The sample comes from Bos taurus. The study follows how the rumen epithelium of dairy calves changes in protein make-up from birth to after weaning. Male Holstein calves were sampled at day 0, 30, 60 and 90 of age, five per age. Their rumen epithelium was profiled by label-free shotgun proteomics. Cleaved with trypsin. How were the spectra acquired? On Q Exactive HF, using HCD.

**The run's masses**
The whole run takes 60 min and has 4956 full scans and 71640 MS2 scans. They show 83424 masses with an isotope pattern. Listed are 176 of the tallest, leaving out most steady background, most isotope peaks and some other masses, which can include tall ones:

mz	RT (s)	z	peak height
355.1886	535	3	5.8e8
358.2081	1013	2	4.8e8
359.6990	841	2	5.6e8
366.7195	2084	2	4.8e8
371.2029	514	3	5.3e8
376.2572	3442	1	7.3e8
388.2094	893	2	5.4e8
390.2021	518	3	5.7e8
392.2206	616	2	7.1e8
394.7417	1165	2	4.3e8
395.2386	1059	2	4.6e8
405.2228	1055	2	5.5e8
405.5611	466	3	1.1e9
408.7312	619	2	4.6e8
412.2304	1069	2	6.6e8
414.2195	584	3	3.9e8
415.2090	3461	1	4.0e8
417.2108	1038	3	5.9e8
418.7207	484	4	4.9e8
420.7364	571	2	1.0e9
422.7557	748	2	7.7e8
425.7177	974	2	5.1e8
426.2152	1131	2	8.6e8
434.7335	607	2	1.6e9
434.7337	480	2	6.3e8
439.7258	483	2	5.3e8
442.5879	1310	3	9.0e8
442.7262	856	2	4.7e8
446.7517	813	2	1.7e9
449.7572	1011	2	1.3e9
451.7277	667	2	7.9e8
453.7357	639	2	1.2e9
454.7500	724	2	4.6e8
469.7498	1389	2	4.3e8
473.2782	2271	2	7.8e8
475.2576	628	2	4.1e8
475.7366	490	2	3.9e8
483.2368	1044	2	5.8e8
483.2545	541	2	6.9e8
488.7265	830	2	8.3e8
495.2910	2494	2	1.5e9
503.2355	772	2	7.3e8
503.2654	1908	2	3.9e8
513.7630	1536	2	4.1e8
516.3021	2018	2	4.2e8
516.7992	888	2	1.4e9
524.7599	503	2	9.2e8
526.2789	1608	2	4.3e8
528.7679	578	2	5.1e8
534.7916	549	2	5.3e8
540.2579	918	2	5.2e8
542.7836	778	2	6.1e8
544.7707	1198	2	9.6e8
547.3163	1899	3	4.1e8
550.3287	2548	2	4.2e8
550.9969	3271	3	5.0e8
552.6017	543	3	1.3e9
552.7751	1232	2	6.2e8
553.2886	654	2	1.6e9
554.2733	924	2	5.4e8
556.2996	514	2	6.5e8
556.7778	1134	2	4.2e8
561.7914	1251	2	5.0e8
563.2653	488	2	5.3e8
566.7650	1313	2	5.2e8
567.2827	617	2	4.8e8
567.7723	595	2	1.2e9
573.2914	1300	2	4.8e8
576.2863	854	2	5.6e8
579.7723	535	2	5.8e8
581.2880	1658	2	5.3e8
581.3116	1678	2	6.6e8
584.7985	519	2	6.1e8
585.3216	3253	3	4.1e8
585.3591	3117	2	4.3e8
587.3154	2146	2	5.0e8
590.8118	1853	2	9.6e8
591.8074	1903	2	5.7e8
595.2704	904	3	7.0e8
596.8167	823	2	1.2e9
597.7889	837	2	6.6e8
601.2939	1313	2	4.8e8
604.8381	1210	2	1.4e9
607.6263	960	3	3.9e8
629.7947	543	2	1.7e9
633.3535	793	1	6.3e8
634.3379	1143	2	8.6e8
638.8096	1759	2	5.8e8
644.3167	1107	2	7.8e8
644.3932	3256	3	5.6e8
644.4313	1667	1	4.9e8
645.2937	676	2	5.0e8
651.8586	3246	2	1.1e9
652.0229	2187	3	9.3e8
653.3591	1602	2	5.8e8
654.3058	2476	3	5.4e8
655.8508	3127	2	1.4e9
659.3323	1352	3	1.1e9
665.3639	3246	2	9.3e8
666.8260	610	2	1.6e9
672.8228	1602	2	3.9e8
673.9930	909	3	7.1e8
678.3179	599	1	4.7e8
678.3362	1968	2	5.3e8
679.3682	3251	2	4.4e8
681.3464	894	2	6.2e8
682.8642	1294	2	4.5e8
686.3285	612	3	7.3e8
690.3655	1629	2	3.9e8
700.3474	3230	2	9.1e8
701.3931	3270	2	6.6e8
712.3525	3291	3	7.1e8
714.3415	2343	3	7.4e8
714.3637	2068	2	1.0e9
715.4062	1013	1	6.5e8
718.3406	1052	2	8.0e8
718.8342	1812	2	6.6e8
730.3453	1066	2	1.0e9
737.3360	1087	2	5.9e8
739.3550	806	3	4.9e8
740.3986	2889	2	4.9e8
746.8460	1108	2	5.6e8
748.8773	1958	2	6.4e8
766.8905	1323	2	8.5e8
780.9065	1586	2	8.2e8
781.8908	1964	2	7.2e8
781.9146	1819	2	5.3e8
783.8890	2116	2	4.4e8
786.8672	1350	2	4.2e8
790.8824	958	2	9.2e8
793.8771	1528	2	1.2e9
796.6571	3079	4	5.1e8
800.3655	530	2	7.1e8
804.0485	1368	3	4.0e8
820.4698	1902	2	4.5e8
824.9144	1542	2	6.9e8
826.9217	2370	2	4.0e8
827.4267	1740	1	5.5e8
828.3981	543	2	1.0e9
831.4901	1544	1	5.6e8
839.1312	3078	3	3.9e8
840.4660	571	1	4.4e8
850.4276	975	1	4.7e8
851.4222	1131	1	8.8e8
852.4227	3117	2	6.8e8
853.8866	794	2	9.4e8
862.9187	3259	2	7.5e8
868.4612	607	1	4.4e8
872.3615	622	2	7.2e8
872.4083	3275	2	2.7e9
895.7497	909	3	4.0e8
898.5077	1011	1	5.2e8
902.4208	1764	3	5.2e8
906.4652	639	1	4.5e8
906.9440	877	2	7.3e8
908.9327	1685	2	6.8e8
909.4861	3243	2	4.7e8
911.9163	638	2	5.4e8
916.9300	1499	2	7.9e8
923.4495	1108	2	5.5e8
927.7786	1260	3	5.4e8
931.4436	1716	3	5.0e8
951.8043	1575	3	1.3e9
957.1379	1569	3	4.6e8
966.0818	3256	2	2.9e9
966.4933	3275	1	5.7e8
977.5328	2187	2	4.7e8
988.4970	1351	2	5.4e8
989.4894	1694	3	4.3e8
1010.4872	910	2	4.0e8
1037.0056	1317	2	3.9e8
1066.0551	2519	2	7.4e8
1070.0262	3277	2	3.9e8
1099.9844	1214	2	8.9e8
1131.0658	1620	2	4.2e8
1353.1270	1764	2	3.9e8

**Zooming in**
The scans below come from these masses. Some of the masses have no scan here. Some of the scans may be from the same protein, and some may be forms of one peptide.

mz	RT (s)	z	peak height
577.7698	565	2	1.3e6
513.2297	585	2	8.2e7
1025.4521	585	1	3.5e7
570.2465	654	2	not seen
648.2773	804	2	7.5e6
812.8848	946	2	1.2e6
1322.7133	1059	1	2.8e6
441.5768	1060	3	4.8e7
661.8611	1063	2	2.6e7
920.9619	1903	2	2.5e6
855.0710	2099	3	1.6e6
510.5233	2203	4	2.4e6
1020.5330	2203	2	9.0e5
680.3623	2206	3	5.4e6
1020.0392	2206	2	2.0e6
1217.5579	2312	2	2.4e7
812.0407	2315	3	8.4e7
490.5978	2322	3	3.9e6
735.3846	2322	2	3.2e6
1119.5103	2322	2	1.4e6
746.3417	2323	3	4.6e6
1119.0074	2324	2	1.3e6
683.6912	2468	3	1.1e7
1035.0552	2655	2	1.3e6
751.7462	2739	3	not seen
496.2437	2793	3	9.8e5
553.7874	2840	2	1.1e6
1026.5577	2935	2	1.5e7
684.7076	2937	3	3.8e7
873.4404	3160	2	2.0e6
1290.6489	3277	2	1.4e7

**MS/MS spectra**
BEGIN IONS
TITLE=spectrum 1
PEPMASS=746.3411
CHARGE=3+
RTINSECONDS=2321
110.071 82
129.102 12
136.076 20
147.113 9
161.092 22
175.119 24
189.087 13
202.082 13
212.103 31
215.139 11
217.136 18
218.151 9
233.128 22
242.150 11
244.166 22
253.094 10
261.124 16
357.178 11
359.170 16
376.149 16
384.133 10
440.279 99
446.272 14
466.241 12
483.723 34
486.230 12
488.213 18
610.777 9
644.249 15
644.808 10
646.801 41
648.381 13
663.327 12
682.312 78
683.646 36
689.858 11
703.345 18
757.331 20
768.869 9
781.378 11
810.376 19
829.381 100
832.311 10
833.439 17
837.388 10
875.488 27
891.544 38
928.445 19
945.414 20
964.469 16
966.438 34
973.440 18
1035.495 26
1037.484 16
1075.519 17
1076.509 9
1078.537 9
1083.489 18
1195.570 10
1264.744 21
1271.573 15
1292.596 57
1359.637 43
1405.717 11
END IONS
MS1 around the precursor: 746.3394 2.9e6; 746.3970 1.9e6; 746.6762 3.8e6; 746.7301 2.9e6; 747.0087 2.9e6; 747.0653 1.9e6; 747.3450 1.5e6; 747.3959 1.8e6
Peak annotations:
m/z 110.071: Imm-H
m/z 136.076: Imm-Y
m/z 161.092: a2
m/z 175.119: y1
m/z 189.087: b2
m/z 233.128: int. PY-CO
m/z 253.094: int. DH
m/z 261.124: int. PY
m/z 376.149: int. PYD
m/z 384.133: int. DHM
m/z 466.241: y4
m/z 483.723: y8^2+
m/z 644.249: int. PYDHM
m/z 646.801: y12^2+
m/z 682.312: y6
m/z 683.646: y18^3+
m/z 703.345: y13^2+
m/z 757.331: int. PYDHML
m/z 768.869: y14^2+
m/z 829.381: y7
m/z 837.388: y15^2+
m/z 945.414: b8
m/z 966.438: y8
m/z 1037.484: y9
m/z 1271.573: b12
m/z 1292.596: y12
Possible sequences:
- TSPYDHMLPSAAHFSEYAGR: near certain, 99%
Source protein: Sulfurtransferase (MPST, A0A3Q1M9D2)

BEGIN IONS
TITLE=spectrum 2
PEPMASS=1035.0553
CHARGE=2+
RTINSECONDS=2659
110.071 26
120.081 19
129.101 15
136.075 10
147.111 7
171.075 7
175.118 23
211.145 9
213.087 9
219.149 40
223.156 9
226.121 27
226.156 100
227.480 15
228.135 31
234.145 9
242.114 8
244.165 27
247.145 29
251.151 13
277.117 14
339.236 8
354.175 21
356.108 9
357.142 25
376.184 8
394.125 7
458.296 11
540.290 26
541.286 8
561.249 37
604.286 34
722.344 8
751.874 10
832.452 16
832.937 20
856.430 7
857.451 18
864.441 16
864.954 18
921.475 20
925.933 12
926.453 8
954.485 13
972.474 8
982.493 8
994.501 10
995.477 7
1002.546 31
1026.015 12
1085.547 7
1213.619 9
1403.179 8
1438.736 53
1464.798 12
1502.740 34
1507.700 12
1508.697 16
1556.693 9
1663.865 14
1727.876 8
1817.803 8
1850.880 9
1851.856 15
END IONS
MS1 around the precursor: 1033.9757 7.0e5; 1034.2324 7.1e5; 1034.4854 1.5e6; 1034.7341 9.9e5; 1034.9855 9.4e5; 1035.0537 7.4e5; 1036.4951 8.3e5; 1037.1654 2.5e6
Peak annotations:
m/z 120.081: Imm-F
m/z 175.118: y1
m/z 228.135: b2
m/z 540.290: y5-CH4SO
m/z 604.286: y5
m/z 751.874: y13^2+
m/z 832.452: y15-CH4SO^2+
m/z 864.441: y15^2+
m/z 921.475: y8
m/z 1002.546: prec-CH4SO^2+
m/z 1438.736: y13-CH4SO
m/z 1464.798: b13
m/z 1502.740: y13
m/z 1727.876: y15
Possible sequences:
- LNLPKPQQIDFAVPANM(ox)R via the M+1 peak: toss-up, 45%
- LNLPKPQQIDFAVP(ox)ANMR via the M+1 peak: long shot, 25%
Source protein: Persulfide dioxygenase ETHE1, mitochondrial (ETHE1, Q3T094), if the peptide is right

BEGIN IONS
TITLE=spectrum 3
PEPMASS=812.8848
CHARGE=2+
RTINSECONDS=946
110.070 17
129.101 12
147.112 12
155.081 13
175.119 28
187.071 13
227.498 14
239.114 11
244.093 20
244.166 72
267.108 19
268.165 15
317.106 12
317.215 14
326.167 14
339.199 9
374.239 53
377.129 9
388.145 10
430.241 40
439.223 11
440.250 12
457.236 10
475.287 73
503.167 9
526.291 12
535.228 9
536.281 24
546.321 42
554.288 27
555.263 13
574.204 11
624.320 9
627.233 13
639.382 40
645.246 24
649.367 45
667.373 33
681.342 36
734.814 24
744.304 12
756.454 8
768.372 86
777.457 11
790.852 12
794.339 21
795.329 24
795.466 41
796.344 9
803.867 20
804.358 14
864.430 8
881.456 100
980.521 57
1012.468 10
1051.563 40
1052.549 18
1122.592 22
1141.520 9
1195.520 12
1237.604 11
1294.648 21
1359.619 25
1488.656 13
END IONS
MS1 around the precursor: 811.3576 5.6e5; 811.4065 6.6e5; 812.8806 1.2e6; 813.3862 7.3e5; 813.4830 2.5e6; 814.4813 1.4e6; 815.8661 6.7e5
Peak annotations:
m/z 110.070: Imm-H
m/z 175.119: y1
m/z 187.071: b2
m/z 244.093: b3
m/z 317.106: int. GSGD
m/z 388.145: b5
m/z 430.241: y4
m/z 503.167: b6
m/z 526.291: y11^2+
m/z 574.204: b7
m/z 624.320: y6
m/z 627.233: b8-H2O
m/z 645.246: b8
m/z 681.342: y7
m/z 744.304: b9
m/z 768.372: y8
m/z 864.430: y9-NH3
m/z 881.456: y9
m/z 980.521: y10
m/z 1051.563: y11
m/z 1122.592: y12
m/z 1195.520: b14
m/z 1294.648: y14
Possible sequences:
- DAGSGDAAVLSGGHPSAR: near certain, 99%
Source protein: Specifically androgen-regulated gene protein (SARG, A5D7K1)

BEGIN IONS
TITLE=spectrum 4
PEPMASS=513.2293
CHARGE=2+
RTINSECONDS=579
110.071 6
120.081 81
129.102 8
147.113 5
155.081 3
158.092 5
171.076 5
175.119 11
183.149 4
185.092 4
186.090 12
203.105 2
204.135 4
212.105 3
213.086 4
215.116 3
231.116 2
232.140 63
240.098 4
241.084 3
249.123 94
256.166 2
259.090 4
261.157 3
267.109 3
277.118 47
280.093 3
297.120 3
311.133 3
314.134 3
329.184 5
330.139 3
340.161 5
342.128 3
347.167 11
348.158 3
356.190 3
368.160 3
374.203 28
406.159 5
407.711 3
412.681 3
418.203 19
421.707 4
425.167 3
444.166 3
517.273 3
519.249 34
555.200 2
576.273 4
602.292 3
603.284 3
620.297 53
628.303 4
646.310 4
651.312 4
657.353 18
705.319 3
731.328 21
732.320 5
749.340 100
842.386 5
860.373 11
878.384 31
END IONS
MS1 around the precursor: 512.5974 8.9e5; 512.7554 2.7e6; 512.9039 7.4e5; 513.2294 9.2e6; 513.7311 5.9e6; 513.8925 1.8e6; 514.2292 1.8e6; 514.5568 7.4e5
Peak annotations:
m/z 120.081: Imm-F
m/z 158.092: y1-NH3
m/z 175.119: y1
m/z 215.116: y2-NH3
m/z 232.140: y2
m/z 249.123: a2
m/z 259.090: int. EE
m/z 277.118: b2
m/z 330.139: y3-NH3
m/z 347.167: y3
m/z 406.159: b3
m/z 418.203: y4
m/z 519.249: y5
m/z 602.292: y6-H2O
m/z 620.297: y6
m/z 731.328: y7-H2O
m/z 732.320: y7-NH3
m/z 749.340: y7
m/z 860.373: y8-H2O
m/z 878.384: y8
Possible sequences:
- FEETTADGR: near certain, 99%
Source protein: Fatty acid-binding protein 5 (FABP5, P55052)

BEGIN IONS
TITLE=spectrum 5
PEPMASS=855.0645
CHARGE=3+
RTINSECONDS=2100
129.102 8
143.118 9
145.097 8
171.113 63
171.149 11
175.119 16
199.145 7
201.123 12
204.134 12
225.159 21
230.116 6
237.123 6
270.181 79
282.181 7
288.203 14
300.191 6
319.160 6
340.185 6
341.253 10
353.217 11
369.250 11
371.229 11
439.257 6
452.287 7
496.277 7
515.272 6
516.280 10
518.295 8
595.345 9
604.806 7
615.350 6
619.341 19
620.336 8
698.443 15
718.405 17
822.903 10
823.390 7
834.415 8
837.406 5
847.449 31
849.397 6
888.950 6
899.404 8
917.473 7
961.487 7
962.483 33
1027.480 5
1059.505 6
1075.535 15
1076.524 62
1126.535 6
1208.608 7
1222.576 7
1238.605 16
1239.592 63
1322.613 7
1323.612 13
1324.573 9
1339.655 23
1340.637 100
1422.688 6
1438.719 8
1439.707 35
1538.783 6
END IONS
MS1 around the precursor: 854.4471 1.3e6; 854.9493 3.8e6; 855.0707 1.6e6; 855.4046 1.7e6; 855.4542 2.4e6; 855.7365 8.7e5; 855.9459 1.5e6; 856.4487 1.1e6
Peak annotations: none made
Possible sequences: none found

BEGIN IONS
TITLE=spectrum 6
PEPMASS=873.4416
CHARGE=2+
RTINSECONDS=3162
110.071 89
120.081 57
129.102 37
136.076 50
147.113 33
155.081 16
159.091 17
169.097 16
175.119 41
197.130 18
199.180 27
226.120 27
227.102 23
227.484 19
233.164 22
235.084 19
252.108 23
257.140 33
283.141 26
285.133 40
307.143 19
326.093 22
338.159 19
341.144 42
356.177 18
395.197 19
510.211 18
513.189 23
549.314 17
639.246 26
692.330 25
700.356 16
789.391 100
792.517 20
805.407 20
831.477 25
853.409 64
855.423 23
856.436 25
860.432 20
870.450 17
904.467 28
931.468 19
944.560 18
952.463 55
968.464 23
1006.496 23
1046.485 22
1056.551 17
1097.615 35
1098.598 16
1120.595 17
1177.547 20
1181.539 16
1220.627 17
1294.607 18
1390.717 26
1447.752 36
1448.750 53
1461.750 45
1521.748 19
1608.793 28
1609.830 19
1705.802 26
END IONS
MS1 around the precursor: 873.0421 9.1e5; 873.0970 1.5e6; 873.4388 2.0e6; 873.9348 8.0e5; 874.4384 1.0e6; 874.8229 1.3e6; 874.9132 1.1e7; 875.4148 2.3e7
Peak annotations:
m/z 110.071: Imm-H
m/z 120.081: Imm-F
m/z 136.076: Imm-Y
m/z 159.091: Imm-W
m/z 175.119: y1
m/z 257.140: a2
m/z 285.133: b2
m/z 338.159: b3-H2O
m/z 356.177: b3
m/z 510.211: b5-H2O
m/z 931.468: y7-H2O
m/z 1006.496: y8
m/z 1390.717: y12
m/z 1461.750: y13
m/z 1608.793: y14
Possible sequences:
- HFAGDVLGYITPWNR: very likely, 90%
Source protein: Chitinase domain-containing protein 1 (CHID1, Q5EAB4)

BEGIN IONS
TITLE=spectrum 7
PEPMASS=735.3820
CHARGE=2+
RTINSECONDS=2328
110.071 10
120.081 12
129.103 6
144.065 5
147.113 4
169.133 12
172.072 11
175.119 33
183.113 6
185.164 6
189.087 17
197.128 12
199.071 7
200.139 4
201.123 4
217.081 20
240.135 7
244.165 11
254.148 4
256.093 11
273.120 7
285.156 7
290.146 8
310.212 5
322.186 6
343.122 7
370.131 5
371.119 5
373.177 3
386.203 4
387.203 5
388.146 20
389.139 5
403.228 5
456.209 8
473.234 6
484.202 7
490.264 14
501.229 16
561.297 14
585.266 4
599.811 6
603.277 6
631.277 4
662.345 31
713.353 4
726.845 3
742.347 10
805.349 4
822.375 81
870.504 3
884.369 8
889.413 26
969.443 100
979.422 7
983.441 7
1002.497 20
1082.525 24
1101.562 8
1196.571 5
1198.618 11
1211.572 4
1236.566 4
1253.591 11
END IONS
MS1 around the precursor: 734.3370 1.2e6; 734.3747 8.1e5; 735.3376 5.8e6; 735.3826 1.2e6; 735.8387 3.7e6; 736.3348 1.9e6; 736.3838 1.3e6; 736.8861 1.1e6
Peak annotations:
m/z 110.071: Imm-H
m/z 120.081: Imm-F
m/z 175.119: y1
m/z 183.113: b2-H2O
m/z 201.123: b2
m/z 244.165: a3
m/z 254.148: b3-H2O
m/z 310.212: int. PVI
m/z 599.811: y10^2+
m/z 742.347: y6
m/z 889.413: y7
m/z 1002.497: y8
m/z 1101.562: y9
m/z 1198.618: y10
Possible sequences:
- LSAPVIFSDEVHR: very likely, 90%
Source protein: Transmembrane protease serine (LOC518437, E1BJM8)
Probable co-eluting peptide: DTGNLFC(cam)TASIDR, 2+, precursor 735.34. Ions: b2 217.081, y2 290.146, b4 388.146, y3 403.228, y4 490.264, b5 501.229, y5 561.297, y6 662.345, y7 822.375, y8 969.443, y9 1082.525, y10 1196.571, y11 1253.591

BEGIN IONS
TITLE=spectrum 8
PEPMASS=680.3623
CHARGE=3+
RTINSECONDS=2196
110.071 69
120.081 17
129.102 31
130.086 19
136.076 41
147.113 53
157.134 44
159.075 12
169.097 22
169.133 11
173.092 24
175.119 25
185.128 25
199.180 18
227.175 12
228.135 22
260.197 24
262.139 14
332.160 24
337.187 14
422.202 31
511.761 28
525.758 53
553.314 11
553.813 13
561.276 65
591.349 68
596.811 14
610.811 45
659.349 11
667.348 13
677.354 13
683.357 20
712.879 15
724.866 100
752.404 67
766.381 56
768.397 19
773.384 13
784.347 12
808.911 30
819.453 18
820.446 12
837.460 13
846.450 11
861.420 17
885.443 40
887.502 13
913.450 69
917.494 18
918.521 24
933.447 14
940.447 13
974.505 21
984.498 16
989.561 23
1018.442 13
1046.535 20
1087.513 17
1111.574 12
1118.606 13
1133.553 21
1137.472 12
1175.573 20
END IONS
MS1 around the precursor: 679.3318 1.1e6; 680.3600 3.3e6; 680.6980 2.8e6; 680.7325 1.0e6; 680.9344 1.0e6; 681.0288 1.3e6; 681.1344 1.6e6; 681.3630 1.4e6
Peak annotations:
m/z 110.071: Imm-H
m/z 120.081: Imm-F
m/z 129.102: y1-H2O
m/z 130.086: y1-NH3
m/z 136.076: Imm-Y
m/z 147.113: y1
m/z 169.097: int. PA
m/z 260.197: y2
m/z 332.160: int. PAY
m/z 525.758: b9^2+
m/z 561.276: b10^2+
m/z 591.349: y5
m/z 610.811: b11^2+
m/z 667.348: b12^2+
m/z 724.866: b13^2+
m/z 766.381: b7
m/z 773.384: b14^2+
m/z 808.911: b15^2+
m/z 819.453: y7
m/z 913.450: b8
m/z 918.521: y8
m/z 989.561: y9
Possible sequences:
- SRPQPAEFHAVLDPAYIK: near certain, 99%
Source protein: Sulfurtransferase (MPST, A0A3Q1M9D2)
Probable co-eluting peptide: ALEEANTELELK, 2+, precursor 680.35. Ions: b2 185.128, y7 846.450, y8 917.494, y9 1046.535, y10 1175.573

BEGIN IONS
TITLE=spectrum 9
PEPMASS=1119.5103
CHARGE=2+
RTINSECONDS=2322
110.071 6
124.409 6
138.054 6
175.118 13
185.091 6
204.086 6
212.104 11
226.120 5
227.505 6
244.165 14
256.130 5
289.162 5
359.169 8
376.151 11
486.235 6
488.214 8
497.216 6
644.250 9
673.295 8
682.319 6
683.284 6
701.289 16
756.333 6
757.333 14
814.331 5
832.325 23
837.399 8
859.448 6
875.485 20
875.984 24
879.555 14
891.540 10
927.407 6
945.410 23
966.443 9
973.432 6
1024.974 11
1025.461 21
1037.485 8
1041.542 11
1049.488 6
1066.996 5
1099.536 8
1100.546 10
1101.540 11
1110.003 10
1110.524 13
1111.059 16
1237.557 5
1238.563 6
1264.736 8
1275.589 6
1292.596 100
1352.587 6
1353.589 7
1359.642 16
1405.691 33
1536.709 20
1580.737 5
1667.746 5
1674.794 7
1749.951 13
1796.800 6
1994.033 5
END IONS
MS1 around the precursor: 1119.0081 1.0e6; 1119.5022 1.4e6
Peak annotations:
m/z 110.071: Imm-H
m/z 175.118: y1
m/z 185.091: int. SP
m/z 256.130: int. PSA
m/z 376.151: int. PYD
m/z 497.216: int. DHML
m/z 644.250: int. PYDHM
m/z 673.295: a6
m/z 682.319: y6
m/z 683.284: b6-H2O
m/z 701.289: b6
m/z 757.333: int. PYDHML
m/z 814.331: b7-H2O
m/z 832.325: b7
m/z 837.399: y15^2+
m/z 927.407: b8-H2O
m/z 945.410: b8
m/z 966.443: y8
m/z 1024.974: y18^2+
m/z 1037.485: y9
m/z 1110.003: prec-H2O^2+
m/z 1275.589: y12-NH3
m/z 1292.596: y12
m/z 1405.691: y13
m/z 1536.709: y14
Possible sequences:
- TSPYDHMLPSAAHFSEYAGR via the M+1 peak: very likely, 90%
Source protein: Sulfurtransferase (MPST, A0A3Q1M9D2)

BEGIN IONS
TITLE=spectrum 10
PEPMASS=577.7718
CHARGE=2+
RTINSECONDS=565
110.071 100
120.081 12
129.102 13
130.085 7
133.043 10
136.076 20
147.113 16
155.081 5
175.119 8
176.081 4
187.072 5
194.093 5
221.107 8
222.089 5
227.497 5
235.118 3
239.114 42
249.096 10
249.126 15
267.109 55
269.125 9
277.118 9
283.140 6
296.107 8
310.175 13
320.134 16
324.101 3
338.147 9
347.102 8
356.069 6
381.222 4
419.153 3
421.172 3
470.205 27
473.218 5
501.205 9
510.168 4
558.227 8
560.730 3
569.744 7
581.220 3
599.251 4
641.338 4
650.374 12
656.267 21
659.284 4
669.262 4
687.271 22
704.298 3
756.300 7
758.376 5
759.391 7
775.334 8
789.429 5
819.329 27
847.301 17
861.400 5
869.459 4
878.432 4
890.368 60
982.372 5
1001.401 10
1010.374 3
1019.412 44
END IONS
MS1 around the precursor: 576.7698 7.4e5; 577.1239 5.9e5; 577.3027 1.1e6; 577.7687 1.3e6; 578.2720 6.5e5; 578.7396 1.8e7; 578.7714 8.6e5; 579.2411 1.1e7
Peak annotations: none made
Possible sequences: no reliable match

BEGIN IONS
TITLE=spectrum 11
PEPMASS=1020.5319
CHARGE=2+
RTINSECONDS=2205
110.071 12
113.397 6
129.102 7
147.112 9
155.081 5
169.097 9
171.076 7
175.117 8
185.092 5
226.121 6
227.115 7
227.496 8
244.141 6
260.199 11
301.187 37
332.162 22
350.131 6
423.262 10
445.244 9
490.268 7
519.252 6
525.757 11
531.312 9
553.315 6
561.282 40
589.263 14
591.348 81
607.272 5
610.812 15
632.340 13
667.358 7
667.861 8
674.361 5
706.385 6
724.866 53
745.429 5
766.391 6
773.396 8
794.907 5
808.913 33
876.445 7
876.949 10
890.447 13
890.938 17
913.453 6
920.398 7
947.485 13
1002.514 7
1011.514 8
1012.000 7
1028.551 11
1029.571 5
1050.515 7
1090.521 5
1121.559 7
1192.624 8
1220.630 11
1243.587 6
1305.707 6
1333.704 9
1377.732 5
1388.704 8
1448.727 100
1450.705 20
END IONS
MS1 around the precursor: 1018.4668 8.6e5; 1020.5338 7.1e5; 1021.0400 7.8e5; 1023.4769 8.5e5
Peak annotations:
m/z 110.071: Imm-H
m/z 129.102: y1-H2O
m/z 147.112: y1
m/z 169.097: int. PA
m/z 226.121: int. PQ
m/z 227.115: b2-NH3
m/z 244.141: b2
m/z 260.199: y2
m/z 332.162: int. PAY
m/z 423.262: y3
m/z 445.244: int. PAYI
m/z 525.757: b9^2+
m/z 561.282: b10^2+
m/z 591.348: y5
m/z 610.812: b11^2+
m/z 667.358: b12^2+
m/z 667.861: b12^2+ iso1
m/z 706.385: y6
m/z 724.866: b13^2+
m/z 766.391: b7
m/z 773.396: b14^2+
m/z 808.913: b15^2+
m/z 890.447: b16^2+
m/z 913.453: b8
m/z 1011.514: prec-NH3^2+
m/z 1050.515: b9
m/z 1121.559: b10
m/z 1192.624: a11
m/z 1220.630: b11
m/z 1305.707: a12
m/z 1333.704: b12
m/z 1448.727: b13
Possible sequences:
- SRPQPAEFHAVLDPAYIK via the M+1 peak: near certain, 99%
Source protein: Sulfurtransferase (MPST, A0A3Q1M9D2)

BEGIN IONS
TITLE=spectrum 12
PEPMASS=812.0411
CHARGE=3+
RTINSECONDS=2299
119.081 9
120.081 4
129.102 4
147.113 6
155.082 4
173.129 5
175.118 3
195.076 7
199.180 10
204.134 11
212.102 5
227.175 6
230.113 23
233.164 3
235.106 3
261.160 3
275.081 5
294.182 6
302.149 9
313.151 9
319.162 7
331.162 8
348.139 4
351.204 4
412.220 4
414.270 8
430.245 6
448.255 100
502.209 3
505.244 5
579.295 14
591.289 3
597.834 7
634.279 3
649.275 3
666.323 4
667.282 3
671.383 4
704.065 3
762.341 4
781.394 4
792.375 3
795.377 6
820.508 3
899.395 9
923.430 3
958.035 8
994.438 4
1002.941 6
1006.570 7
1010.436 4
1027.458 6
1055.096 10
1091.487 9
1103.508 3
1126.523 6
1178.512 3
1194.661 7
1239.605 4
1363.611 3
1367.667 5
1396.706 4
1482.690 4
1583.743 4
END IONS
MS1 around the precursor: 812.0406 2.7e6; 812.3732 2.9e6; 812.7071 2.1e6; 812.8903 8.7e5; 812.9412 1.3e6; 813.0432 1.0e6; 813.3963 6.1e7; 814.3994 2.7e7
Peak annotations:
m/z 120.081: Imm-F
m/z 129.102: y1-H2O
m/z 147.113: y1
m/z 204.134: y2
m/z 212.102: b2-H2O
m/z 230.113: b2
m/z 313.151: b3-H2O
m/z 319.162: y3
m/z 331.162: b3
m/z 412.220: b4-H2O
m/z 505.244: y4
m/z 634.279: y5
m/z 762.341: y6
m/z 792.375: y14^2+
m/z 899.395: y7
m/z 994.438: y17-NH3^2+
m/z 1002.941: y17^2+
m/z 1010.436: y8-NH3
m/z 1027.458: y8
m/z 1126.523: y9
m/z 1239.605: y10
m/z 1367.667: y12
m/z 1482.690: y13
m/z 1583.743: y14
Possible sequences:
- TQTVC(cam)NFTDGALVQHQEWDGK: near certain, 99%
Source protein: Fatty acid-binding protein 5 (FABP5, P55052)

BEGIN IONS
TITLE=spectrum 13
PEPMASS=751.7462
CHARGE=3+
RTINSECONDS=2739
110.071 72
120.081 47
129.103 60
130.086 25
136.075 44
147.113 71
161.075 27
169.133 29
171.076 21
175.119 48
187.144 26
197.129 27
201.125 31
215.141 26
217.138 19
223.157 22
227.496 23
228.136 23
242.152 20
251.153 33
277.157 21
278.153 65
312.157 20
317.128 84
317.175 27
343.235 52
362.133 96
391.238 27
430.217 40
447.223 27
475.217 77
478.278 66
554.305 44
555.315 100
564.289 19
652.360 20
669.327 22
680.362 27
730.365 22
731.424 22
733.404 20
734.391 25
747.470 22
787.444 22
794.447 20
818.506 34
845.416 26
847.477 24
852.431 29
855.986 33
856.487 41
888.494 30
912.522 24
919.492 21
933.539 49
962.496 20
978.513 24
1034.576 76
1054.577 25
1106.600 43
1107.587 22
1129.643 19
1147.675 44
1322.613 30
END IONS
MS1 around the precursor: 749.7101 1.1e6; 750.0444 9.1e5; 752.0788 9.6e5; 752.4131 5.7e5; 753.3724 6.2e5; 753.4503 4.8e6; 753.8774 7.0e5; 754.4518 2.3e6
Peak annotations:
m/z 110.071: Imm-H
m/z 129.103: y1-H2O
m/z 130.086: y1-NH3
m/z 147.113: y1
m/z 161.075: a2
m/z 317.128: b3
m/z 430.217: b4
m/z 478.278: y4
m/z 652.360: b12-NH3^2+
m/z 680.362: b6
m/z 747.470: y6
m/z 787.444: y14^2+
m/z 818.506: y7
m/z 847.477: y15-NH3^2+
m/z 855.986: y15^2+
m/z 856.487: y15^2+ iso1
m/z 888.494: b16^2+
m/z 912.522: y16^2+
m/z 933.539: y8
m/z 978.513: b9
m/z 1034.576: y9
m/z 1106.600: b10
m/z 1129.643: y10-H2O
m/z 1147.675: y10
Possible sequences:
- GMQLLHINAQLTDALRPPHK: near certain, 99%
Source protein: Gamma-interferon-inducible lysosomal thiol reductase (IFI30, A6QPN6)

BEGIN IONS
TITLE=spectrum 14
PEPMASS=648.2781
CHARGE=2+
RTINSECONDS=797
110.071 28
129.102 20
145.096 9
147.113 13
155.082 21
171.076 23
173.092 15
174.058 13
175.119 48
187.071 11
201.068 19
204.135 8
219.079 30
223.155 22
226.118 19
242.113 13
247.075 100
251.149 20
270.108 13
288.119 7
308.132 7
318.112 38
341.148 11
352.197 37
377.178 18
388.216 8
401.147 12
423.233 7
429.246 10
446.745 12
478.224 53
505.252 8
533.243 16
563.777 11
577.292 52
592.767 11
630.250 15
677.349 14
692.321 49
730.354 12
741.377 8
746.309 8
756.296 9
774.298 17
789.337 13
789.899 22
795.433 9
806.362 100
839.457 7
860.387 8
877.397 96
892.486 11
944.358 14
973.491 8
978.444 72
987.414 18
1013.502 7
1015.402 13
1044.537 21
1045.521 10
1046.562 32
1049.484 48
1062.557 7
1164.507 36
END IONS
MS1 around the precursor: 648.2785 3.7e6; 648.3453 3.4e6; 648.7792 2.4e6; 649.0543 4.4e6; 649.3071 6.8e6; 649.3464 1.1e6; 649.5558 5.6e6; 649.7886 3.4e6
Peak annotations:
m/z 145.096: int. AT-CO
m/z 155.082: int. AT-H2O
m/z 173.092: int. AT
m/z 175.119: y1
m/z 187.071: int. DA
m/z 219.079: a2
m/z 247.075: b2
m/z 270.108: int. DAT-H2O
m/z 288.119: int. DAT
m/z 318.112: b3
m/z 377.178: y3
m/z 401.147: b4-H2O
m/z 478.224: y4
m/z 577.292: y5
m/z 692.321: y6
m/z 789.337: y7-NH3
m/z 806.362: y7
m/z 877.397: y8
m/z 978.444: y9
m/z 1049.484: y10
m/z 1164.507: y11
Possible sequences:
- MDATANDVTSDR: near certain, 99%
Source protein: Protein disulfide-isomerase A4 (PDIA4, Q29RV1)

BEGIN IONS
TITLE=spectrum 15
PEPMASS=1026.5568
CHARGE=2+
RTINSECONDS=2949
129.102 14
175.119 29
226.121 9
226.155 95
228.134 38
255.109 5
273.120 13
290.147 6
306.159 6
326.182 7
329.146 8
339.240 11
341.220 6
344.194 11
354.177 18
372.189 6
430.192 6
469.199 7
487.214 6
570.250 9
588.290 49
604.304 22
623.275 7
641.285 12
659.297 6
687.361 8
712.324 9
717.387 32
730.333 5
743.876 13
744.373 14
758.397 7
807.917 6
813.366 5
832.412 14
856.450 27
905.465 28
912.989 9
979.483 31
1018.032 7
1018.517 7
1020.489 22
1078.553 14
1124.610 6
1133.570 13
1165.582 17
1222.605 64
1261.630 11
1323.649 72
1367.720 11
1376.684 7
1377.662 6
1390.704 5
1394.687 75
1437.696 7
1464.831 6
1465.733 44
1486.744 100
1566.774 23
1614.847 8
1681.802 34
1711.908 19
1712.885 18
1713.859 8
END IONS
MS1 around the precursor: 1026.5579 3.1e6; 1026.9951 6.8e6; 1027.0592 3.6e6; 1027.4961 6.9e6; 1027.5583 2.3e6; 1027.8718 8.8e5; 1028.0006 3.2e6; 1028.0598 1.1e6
Peak annotations:
m/z 175.119: y1
m/z 228.134: b2
m/z 306.159: y2
m/z 339.240: int. LPK
m/z 341.220: b3
m/z 354.177: int. PQQ
m/z 588.290: y5
m/z 687.361: y6
m/z 743.876: y13^2+
m/z 744.373: y13^2+ iso1
m/z 758.397: y7
m/z 807.917: y14^2+
m/z 856.450: y15^2+
m/z 905.465: y8
m/z 912.989: y16^2+
m/z 1018.032: prec-NH3^2+
m/z 1020.489: y9
m/z 1133.570: y10
m/z 1261.630: y11
m/z 1464.831: b13
m/z 1486.744: y13
m/z 1614.847: y14
m/z 1711.908: y15
Possible sequences:
- LNLPKPQQIDFAVPANMR: near certain, 99%
Source protein: Persulfide dioxygenase ETHE1, mitochondrial (ETHE1, Q3T094)
Probable co-eluting peptide: GTGGVDTAATGSVFDISNLDR, 2+, precursor 1026.99. Ions: b4 273.120, y2 290.147, b5 372.189, b6 487.214, y5 604.304, b8 659.297, y6 717.387, b9 730.333, y7 832.412, y8 979.483, y9 1078.553, y10 1165.582, y11 1222.605, y12 1323.649, y13 1394.687, y14 1465.733, y15 1566.774, y16 1681.802

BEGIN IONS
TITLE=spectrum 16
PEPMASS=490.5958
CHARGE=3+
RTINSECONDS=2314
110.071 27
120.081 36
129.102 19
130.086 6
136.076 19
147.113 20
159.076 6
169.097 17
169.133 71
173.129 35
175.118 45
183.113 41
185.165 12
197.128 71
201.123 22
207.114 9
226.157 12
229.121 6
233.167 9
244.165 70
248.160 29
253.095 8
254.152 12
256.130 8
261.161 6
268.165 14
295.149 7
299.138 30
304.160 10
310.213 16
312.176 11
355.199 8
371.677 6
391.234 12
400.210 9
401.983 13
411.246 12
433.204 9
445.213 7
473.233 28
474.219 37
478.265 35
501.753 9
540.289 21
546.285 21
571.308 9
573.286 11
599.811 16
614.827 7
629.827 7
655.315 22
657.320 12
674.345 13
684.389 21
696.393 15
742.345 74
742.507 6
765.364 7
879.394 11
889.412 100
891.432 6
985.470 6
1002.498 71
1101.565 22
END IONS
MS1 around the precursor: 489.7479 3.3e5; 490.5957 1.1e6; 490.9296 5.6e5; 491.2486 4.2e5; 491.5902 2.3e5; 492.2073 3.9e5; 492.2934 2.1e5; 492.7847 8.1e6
The same neutral mass as scan 7, at another charge and at about the same time. Recurring here: scan 7's b2, y1, y6, y7, y8, y9 and y10^2+.
Peak annotations:
m/z 110.071: Imm-H
m/z 120.081: Imm-F
m/z 159.076: int. SA
m/z 169.097: int. AP
m/z 169.133: int. PV-CO
m/z 173.129: a2
m/z 175.118: y1
m/z 183.113: b2-H2O
m/z 197.128: int. PV
m/z 201.123: b2
m/z 244.165: a3
m/z 254.152: b3-H2O
m/z 256.130: int. SAP
m/z 261.161: int. IF
m/z 268.165: int. APV
m/z 295.149: y2-NH3
m/z 310.213: int. PVI
m/z 312.176: y2
m/z 355.199: int. SAPV
m/z 371.677: y6^2+
m/z 400.210: y10^3+
m/z 411.246: y3
m/z 445.213: y7^2+
m/z 501.753: y8^2+
m/z 540.289: y4
m/z 599.811: y10^2+
m/z 655.315: y5
m/z 742.345: y6
m/z 889.412: y7
m/z 985.470: y8-NH3
m/z 1002.498: y8
m/z 1101.565: y9
Possible sequences:
- LSAPVIFSDEVHR: near certain, 99%
Source protein: Transmembrane protease serine (LOC518437, E1BJM8)

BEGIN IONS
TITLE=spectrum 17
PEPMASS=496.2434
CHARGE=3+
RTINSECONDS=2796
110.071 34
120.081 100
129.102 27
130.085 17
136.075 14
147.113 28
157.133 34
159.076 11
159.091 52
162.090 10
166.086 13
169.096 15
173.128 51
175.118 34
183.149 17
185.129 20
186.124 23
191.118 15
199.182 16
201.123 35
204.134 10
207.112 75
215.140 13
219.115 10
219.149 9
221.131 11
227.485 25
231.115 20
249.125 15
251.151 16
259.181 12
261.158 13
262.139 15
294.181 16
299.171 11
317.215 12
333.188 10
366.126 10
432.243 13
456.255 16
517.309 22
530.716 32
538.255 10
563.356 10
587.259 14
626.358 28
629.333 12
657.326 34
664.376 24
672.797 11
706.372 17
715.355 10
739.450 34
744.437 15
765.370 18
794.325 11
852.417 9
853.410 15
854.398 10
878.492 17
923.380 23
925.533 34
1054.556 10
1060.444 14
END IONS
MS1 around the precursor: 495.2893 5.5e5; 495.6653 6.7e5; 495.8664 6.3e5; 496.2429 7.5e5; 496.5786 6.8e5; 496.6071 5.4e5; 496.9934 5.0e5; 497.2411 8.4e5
Peak annotations:
m/z 110.071: Imm-H
m/z 129.102: y1-H2O
m/z 130.085: y1-NH3
m/z 147.113: y1
m/z 159.091: Imm-W
m/z 173.128: a2
m/z 201.123: b2
m/z 333.188: y2
m/z 530.716: y7^2+
m/z 587.259: y8^2+
m/z 794.325: y5
m/z 923.380: y6
m/z 1060.444: y7
Possible sequences:
- ISILHEDWC(cam)WK: near certain, 99%
Source protein: Uncharacterized protein (LOC515570, F1MF76)

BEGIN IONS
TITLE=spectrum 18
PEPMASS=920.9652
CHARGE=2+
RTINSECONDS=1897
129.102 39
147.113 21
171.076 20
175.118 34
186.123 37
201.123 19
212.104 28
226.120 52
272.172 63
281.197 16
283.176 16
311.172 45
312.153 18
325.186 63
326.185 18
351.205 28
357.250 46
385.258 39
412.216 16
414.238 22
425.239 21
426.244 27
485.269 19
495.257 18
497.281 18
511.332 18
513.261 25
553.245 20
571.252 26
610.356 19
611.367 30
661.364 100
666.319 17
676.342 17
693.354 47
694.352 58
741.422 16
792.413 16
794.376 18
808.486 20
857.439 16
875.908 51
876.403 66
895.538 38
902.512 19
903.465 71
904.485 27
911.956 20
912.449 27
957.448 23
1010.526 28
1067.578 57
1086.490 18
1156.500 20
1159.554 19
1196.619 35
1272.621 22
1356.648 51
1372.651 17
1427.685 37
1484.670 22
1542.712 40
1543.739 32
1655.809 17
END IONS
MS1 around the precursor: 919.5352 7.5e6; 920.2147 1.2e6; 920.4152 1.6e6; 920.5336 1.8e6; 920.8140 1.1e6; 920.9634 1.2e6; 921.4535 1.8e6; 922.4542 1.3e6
Peak annotations:
m/z 175.118: y1
m/z 186.123: b2
m/z 212.104: int. GGP
m/z 272.172: y2
m/z 281.197: b3-H2O
m/z 325.186: int. GGPL
m/z 385.258: y3
m/z 414.238: b4
m/z 485.269: b5
m/z 895.538: y9
m/z 911.956: prec-H2O^2+
m/z 912.449: prec-NH3^2+
m/z 1067.578: y11
m/z 1196.619: y12
m/z 1356.648: y13
m/z 1427.685: y14
m/z 1542.712: y15
m/z 1655.809: y16
Possible sequences:
- GKLDAC(cam)EGDSGGPLVIPR: near certain, 99%
Source protein: Transmembrane protease serine (LOC518437, E1BJM8)

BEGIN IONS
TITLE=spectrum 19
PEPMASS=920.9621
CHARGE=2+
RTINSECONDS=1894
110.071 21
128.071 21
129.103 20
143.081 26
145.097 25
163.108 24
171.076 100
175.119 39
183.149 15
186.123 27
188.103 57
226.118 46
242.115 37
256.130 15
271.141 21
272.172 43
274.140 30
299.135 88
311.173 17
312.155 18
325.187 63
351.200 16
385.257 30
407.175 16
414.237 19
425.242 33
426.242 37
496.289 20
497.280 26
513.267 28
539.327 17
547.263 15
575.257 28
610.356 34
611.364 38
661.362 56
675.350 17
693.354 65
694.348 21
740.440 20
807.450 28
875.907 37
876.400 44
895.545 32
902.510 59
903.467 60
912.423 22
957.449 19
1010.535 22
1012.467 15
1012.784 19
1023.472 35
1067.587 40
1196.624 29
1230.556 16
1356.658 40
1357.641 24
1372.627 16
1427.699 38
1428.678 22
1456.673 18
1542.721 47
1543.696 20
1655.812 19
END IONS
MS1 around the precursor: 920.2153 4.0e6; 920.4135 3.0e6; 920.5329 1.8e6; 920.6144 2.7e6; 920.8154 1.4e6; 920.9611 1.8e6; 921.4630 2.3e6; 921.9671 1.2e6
Same precursor as scan 18 and at about the same time. Shared peaks include that scan's y3, y9, y11, y12, y13, y14, y15 and y16.
Peak annotations:
m/z 175.119: y1
m/z 186.123: b2
m/z 272.172: y2
m/z 299.135: int. SGGP
m/z 325.187: int. GGPL
m/z 385.257: y3
m/z 414.237: b4
m/z 895.545: y9
m/z 1067.587: y11
m/z 1196.624: y12
m/z 1356.658: y13
m/z 1427.699: y14
m/z 1428.678: a15
m/z 1456.673: b15
m/z 1542.721: y15
m/z 1655.812: y16
Possible sequences:
- GKLDAC(cam)EGDSGGPLVIPR: near certain, 99%
Source protein: Transmembrane protease serine (LOC518437, E1BJM8)

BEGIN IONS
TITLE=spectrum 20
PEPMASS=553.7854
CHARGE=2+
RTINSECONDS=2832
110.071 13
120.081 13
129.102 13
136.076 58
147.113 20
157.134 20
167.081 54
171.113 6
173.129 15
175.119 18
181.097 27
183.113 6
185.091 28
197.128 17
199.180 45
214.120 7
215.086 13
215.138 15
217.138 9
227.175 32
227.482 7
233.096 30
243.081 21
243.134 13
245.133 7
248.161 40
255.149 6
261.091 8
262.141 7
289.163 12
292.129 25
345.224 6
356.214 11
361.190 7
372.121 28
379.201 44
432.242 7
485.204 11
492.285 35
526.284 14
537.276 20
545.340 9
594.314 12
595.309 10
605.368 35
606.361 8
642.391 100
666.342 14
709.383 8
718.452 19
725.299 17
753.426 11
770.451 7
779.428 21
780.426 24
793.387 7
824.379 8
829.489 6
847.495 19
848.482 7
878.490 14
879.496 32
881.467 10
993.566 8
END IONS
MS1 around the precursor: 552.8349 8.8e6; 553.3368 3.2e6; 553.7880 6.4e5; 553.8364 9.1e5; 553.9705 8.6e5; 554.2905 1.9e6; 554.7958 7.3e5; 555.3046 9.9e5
Peak annotations:
m/z 136.076: Imm-Y
m/z 175.119: y1
m/z 345.224: y3
m/z 545.340: y5
m/z 642.391: y6
m/z 753.426: y7-NH3
m/z 770.451: y7
Possible sequences:
- (ac)-MYQPSILGR: near certain, 99%
Source protein: Transmembrane protease serine (LOC518437, E1BJM8)

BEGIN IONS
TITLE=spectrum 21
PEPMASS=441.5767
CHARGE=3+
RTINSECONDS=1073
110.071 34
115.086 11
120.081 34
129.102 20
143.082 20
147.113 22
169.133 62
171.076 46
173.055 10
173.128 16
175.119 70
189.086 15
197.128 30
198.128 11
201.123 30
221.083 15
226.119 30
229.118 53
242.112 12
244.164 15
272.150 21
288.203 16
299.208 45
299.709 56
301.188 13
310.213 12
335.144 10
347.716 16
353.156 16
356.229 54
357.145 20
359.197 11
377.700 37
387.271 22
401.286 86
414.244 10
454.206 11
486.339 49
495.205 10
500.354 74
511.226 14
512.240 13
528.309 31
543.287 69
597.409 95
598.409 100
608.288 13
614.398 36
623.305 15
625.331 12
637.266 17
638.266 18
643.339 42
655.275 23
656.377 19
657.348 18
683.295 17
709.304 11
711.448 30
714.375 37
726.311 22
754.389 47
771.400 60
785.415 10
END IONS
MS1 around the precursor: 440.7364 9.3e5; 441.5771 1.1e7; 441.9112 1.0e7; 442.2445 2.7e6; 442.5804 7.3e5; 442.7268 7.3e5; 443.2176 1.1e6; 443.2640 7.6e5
Peak annotations:
m/z 110.071: Imm-H
m/z 175.119: y1
m/z 226.119: int. GAP
m/z 288.203: y2
m/z 299.208: y5^2+
m/z 310.213: int. PVL
m/z 335.144: b3-H2O
m/z 353.156: b3
m/z 401.286: y3
m/z 454.206: b4
m/z 500.354: y4
m/z 511.226: b5
m/z 597.409: y5
m/z 637.266: b7-H2O
m/z 655.275: b7
m/z 726.311: b8
Possible sequences:
- SQHTGSGAPVLLR: near certain, 99%
Source protein: Persulfide dioxygenase ETHE1, mitochondrial (ETHE1, Q3T094)

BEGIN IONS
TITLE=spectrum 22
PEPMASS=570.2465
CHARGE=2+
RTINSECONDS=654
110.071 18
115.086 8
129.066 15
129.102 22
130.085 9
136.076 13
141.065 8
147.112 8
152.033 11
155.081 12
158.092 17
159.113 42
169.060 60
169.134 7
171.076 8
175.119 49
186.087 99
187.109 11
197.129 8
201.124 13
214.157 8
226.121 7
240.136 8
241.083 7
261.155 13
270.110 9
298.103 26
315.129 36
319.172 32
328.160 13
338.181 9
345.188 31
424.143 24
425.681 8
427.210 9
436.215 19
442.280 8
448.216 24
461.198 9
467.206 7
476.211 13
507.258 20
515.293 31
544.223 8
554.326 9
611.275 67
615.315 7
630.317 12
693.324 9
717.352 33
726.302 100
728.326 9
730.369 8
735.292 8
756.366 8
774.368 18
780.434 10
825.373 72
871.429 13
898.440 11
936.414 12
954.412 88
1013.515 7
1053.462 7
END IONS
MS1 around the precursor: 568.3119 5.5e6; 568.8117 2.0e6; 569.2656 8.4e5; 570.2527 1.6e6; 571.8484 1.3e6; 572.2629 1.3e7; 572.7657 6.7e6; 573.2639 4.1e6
Peak annotations:
m/z 136.076: Imm-Y
m/z 158.092: a2
m/z 169.060: b2-NH3
m/z 175.119: y1
m/z 186.087: b2
m/z 298.103: b3-NH3
m/z 315.129: b3
m/z 319.172: y3
m/z 448.216: y4
m/z 611.275: y5
m/z 726.302: y6
m/z 825.373: y7
m/z 954.412: y8
Possible sequences:
- GQEVDYEGSR: very likely, 90%
Source protein: Protein disulfide-isomerase A4 (PDIA4, Q29RV1)

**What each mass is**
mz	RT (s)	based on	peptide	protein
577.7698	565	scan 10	unknown	-
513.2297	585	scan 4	FEETTADGR	FABP5
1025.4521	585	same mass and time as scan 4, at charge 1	FEETTADGR	FABP5
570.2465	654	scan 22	GQEVDYEGSR	PDIA4
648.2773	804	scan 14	MDATANDVTSDR	PDIA4
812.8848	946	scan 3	DAGSGDAAVLSGGHPSAR	SARG
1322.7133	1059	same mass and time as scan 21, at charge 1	SQHTGSGAPVLLR	ETHE1
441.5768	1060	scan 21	SQHTGSGAPVLLR	ETHE1
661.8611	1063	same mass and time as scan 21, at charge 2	SQHTGSGAPVLLR	ETHE1
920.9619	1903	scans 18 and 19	GKLDAC(cam)EGDSGGPLVIPR	Transmembrane protease serine (E1BJM8)
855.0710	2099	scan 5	unknown	-
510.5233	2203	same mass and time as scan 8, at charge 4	SRPQPAEFHAVLDPAYIK	MPST
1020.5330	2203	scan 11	SRPQPAEFHAVLDPAYIK via the M+1 peak	MPST
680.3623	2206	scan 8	SRPQPAEFHAVLDPAYIK	MPST
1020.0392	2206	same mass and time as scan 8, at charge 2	SRPQPAEFHAVLDPAYIK	MPST
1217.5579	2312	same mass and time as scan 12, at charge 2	TQTVC(cam)NFTDGALVQHQEWDGK	FABP5
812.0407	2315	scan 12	TQTVC(cam)NFTDGALVQHQEWDGK	FABP5
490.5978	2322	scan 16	LSAPVIFSDEVHR	Transmembrane protease serine (E1BJM8)
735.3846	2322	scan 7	LSAPVIFSDEVHR	Transmembrane protease serine (E1BJM8)
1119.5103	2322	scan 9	TSPYDHMLPSAAHFSEYAGR via the M+1 peak	MPST
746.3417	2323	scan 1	TSPYDHMLPSAAHFSEYAGR	MPST
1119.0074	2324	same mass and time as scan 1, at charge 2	TSPYDHMLPSAAHFSEYAGR	MPST
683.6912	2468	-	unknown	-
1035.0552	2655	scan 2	LNLPKPQQIDFAVPANM(ox)R via the M+1 peak (only a guess)	ETHE1, if the peptide is right
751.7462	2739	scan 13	GMQLLHINAQLTDALRPPHK	IFI30
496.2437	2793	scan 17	ISILHEDWC(cam)WK	Uncharacterized protein (F1MF76)
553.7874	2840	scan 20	(ac)-MYQPSILGR	Transmembrane protease serine (E1BJM8)
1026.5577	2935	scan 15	LNLPKPQQIDFAVPANMR	ETHE1
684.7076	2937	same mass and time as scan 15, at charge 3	LNLPKPQQIDFAVPANMR	ETHE1
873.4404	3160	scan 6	HFAGDVLGYITPWNR	CHID1
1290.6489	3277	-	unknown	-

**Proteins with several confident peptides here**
- Scans 1, 8, 9 and 11: 2 peptides of Sulfurtransferase (MPST, A0A3Q1M9D2). These scans cover residues 351-370 and 429-446 of its 579 residues.
- Scans 4 and 12: 2 peptides of Fatty acid-binding protein 5 (FABP5, P55052). These scans cover residues 73-81 and 83-103 of its 135 residues.
- Scans 7, 16, 18, 19 and 20: 3 peptides of Transmembrane protease serine (LOC518437, E1BJM8). These scans cover residues 2-10, 278-290 and 359-376 of its 418 residues.
- Scans 14 and 22: 2 peptides of Protein disulfide-isomerase A4 (PDIA4, Q29RV1). These scans cover residues 145-154 and 581-592 of its 643 residues.
- Scans 15 and 21: 2 peptides of Persulfide dioxygenase ETHE1, mitochondrial (ETHE1, Q3T094). These scans cover residues 14-26 and 229-246 of its 254 residues. Scan 2 may belong here too.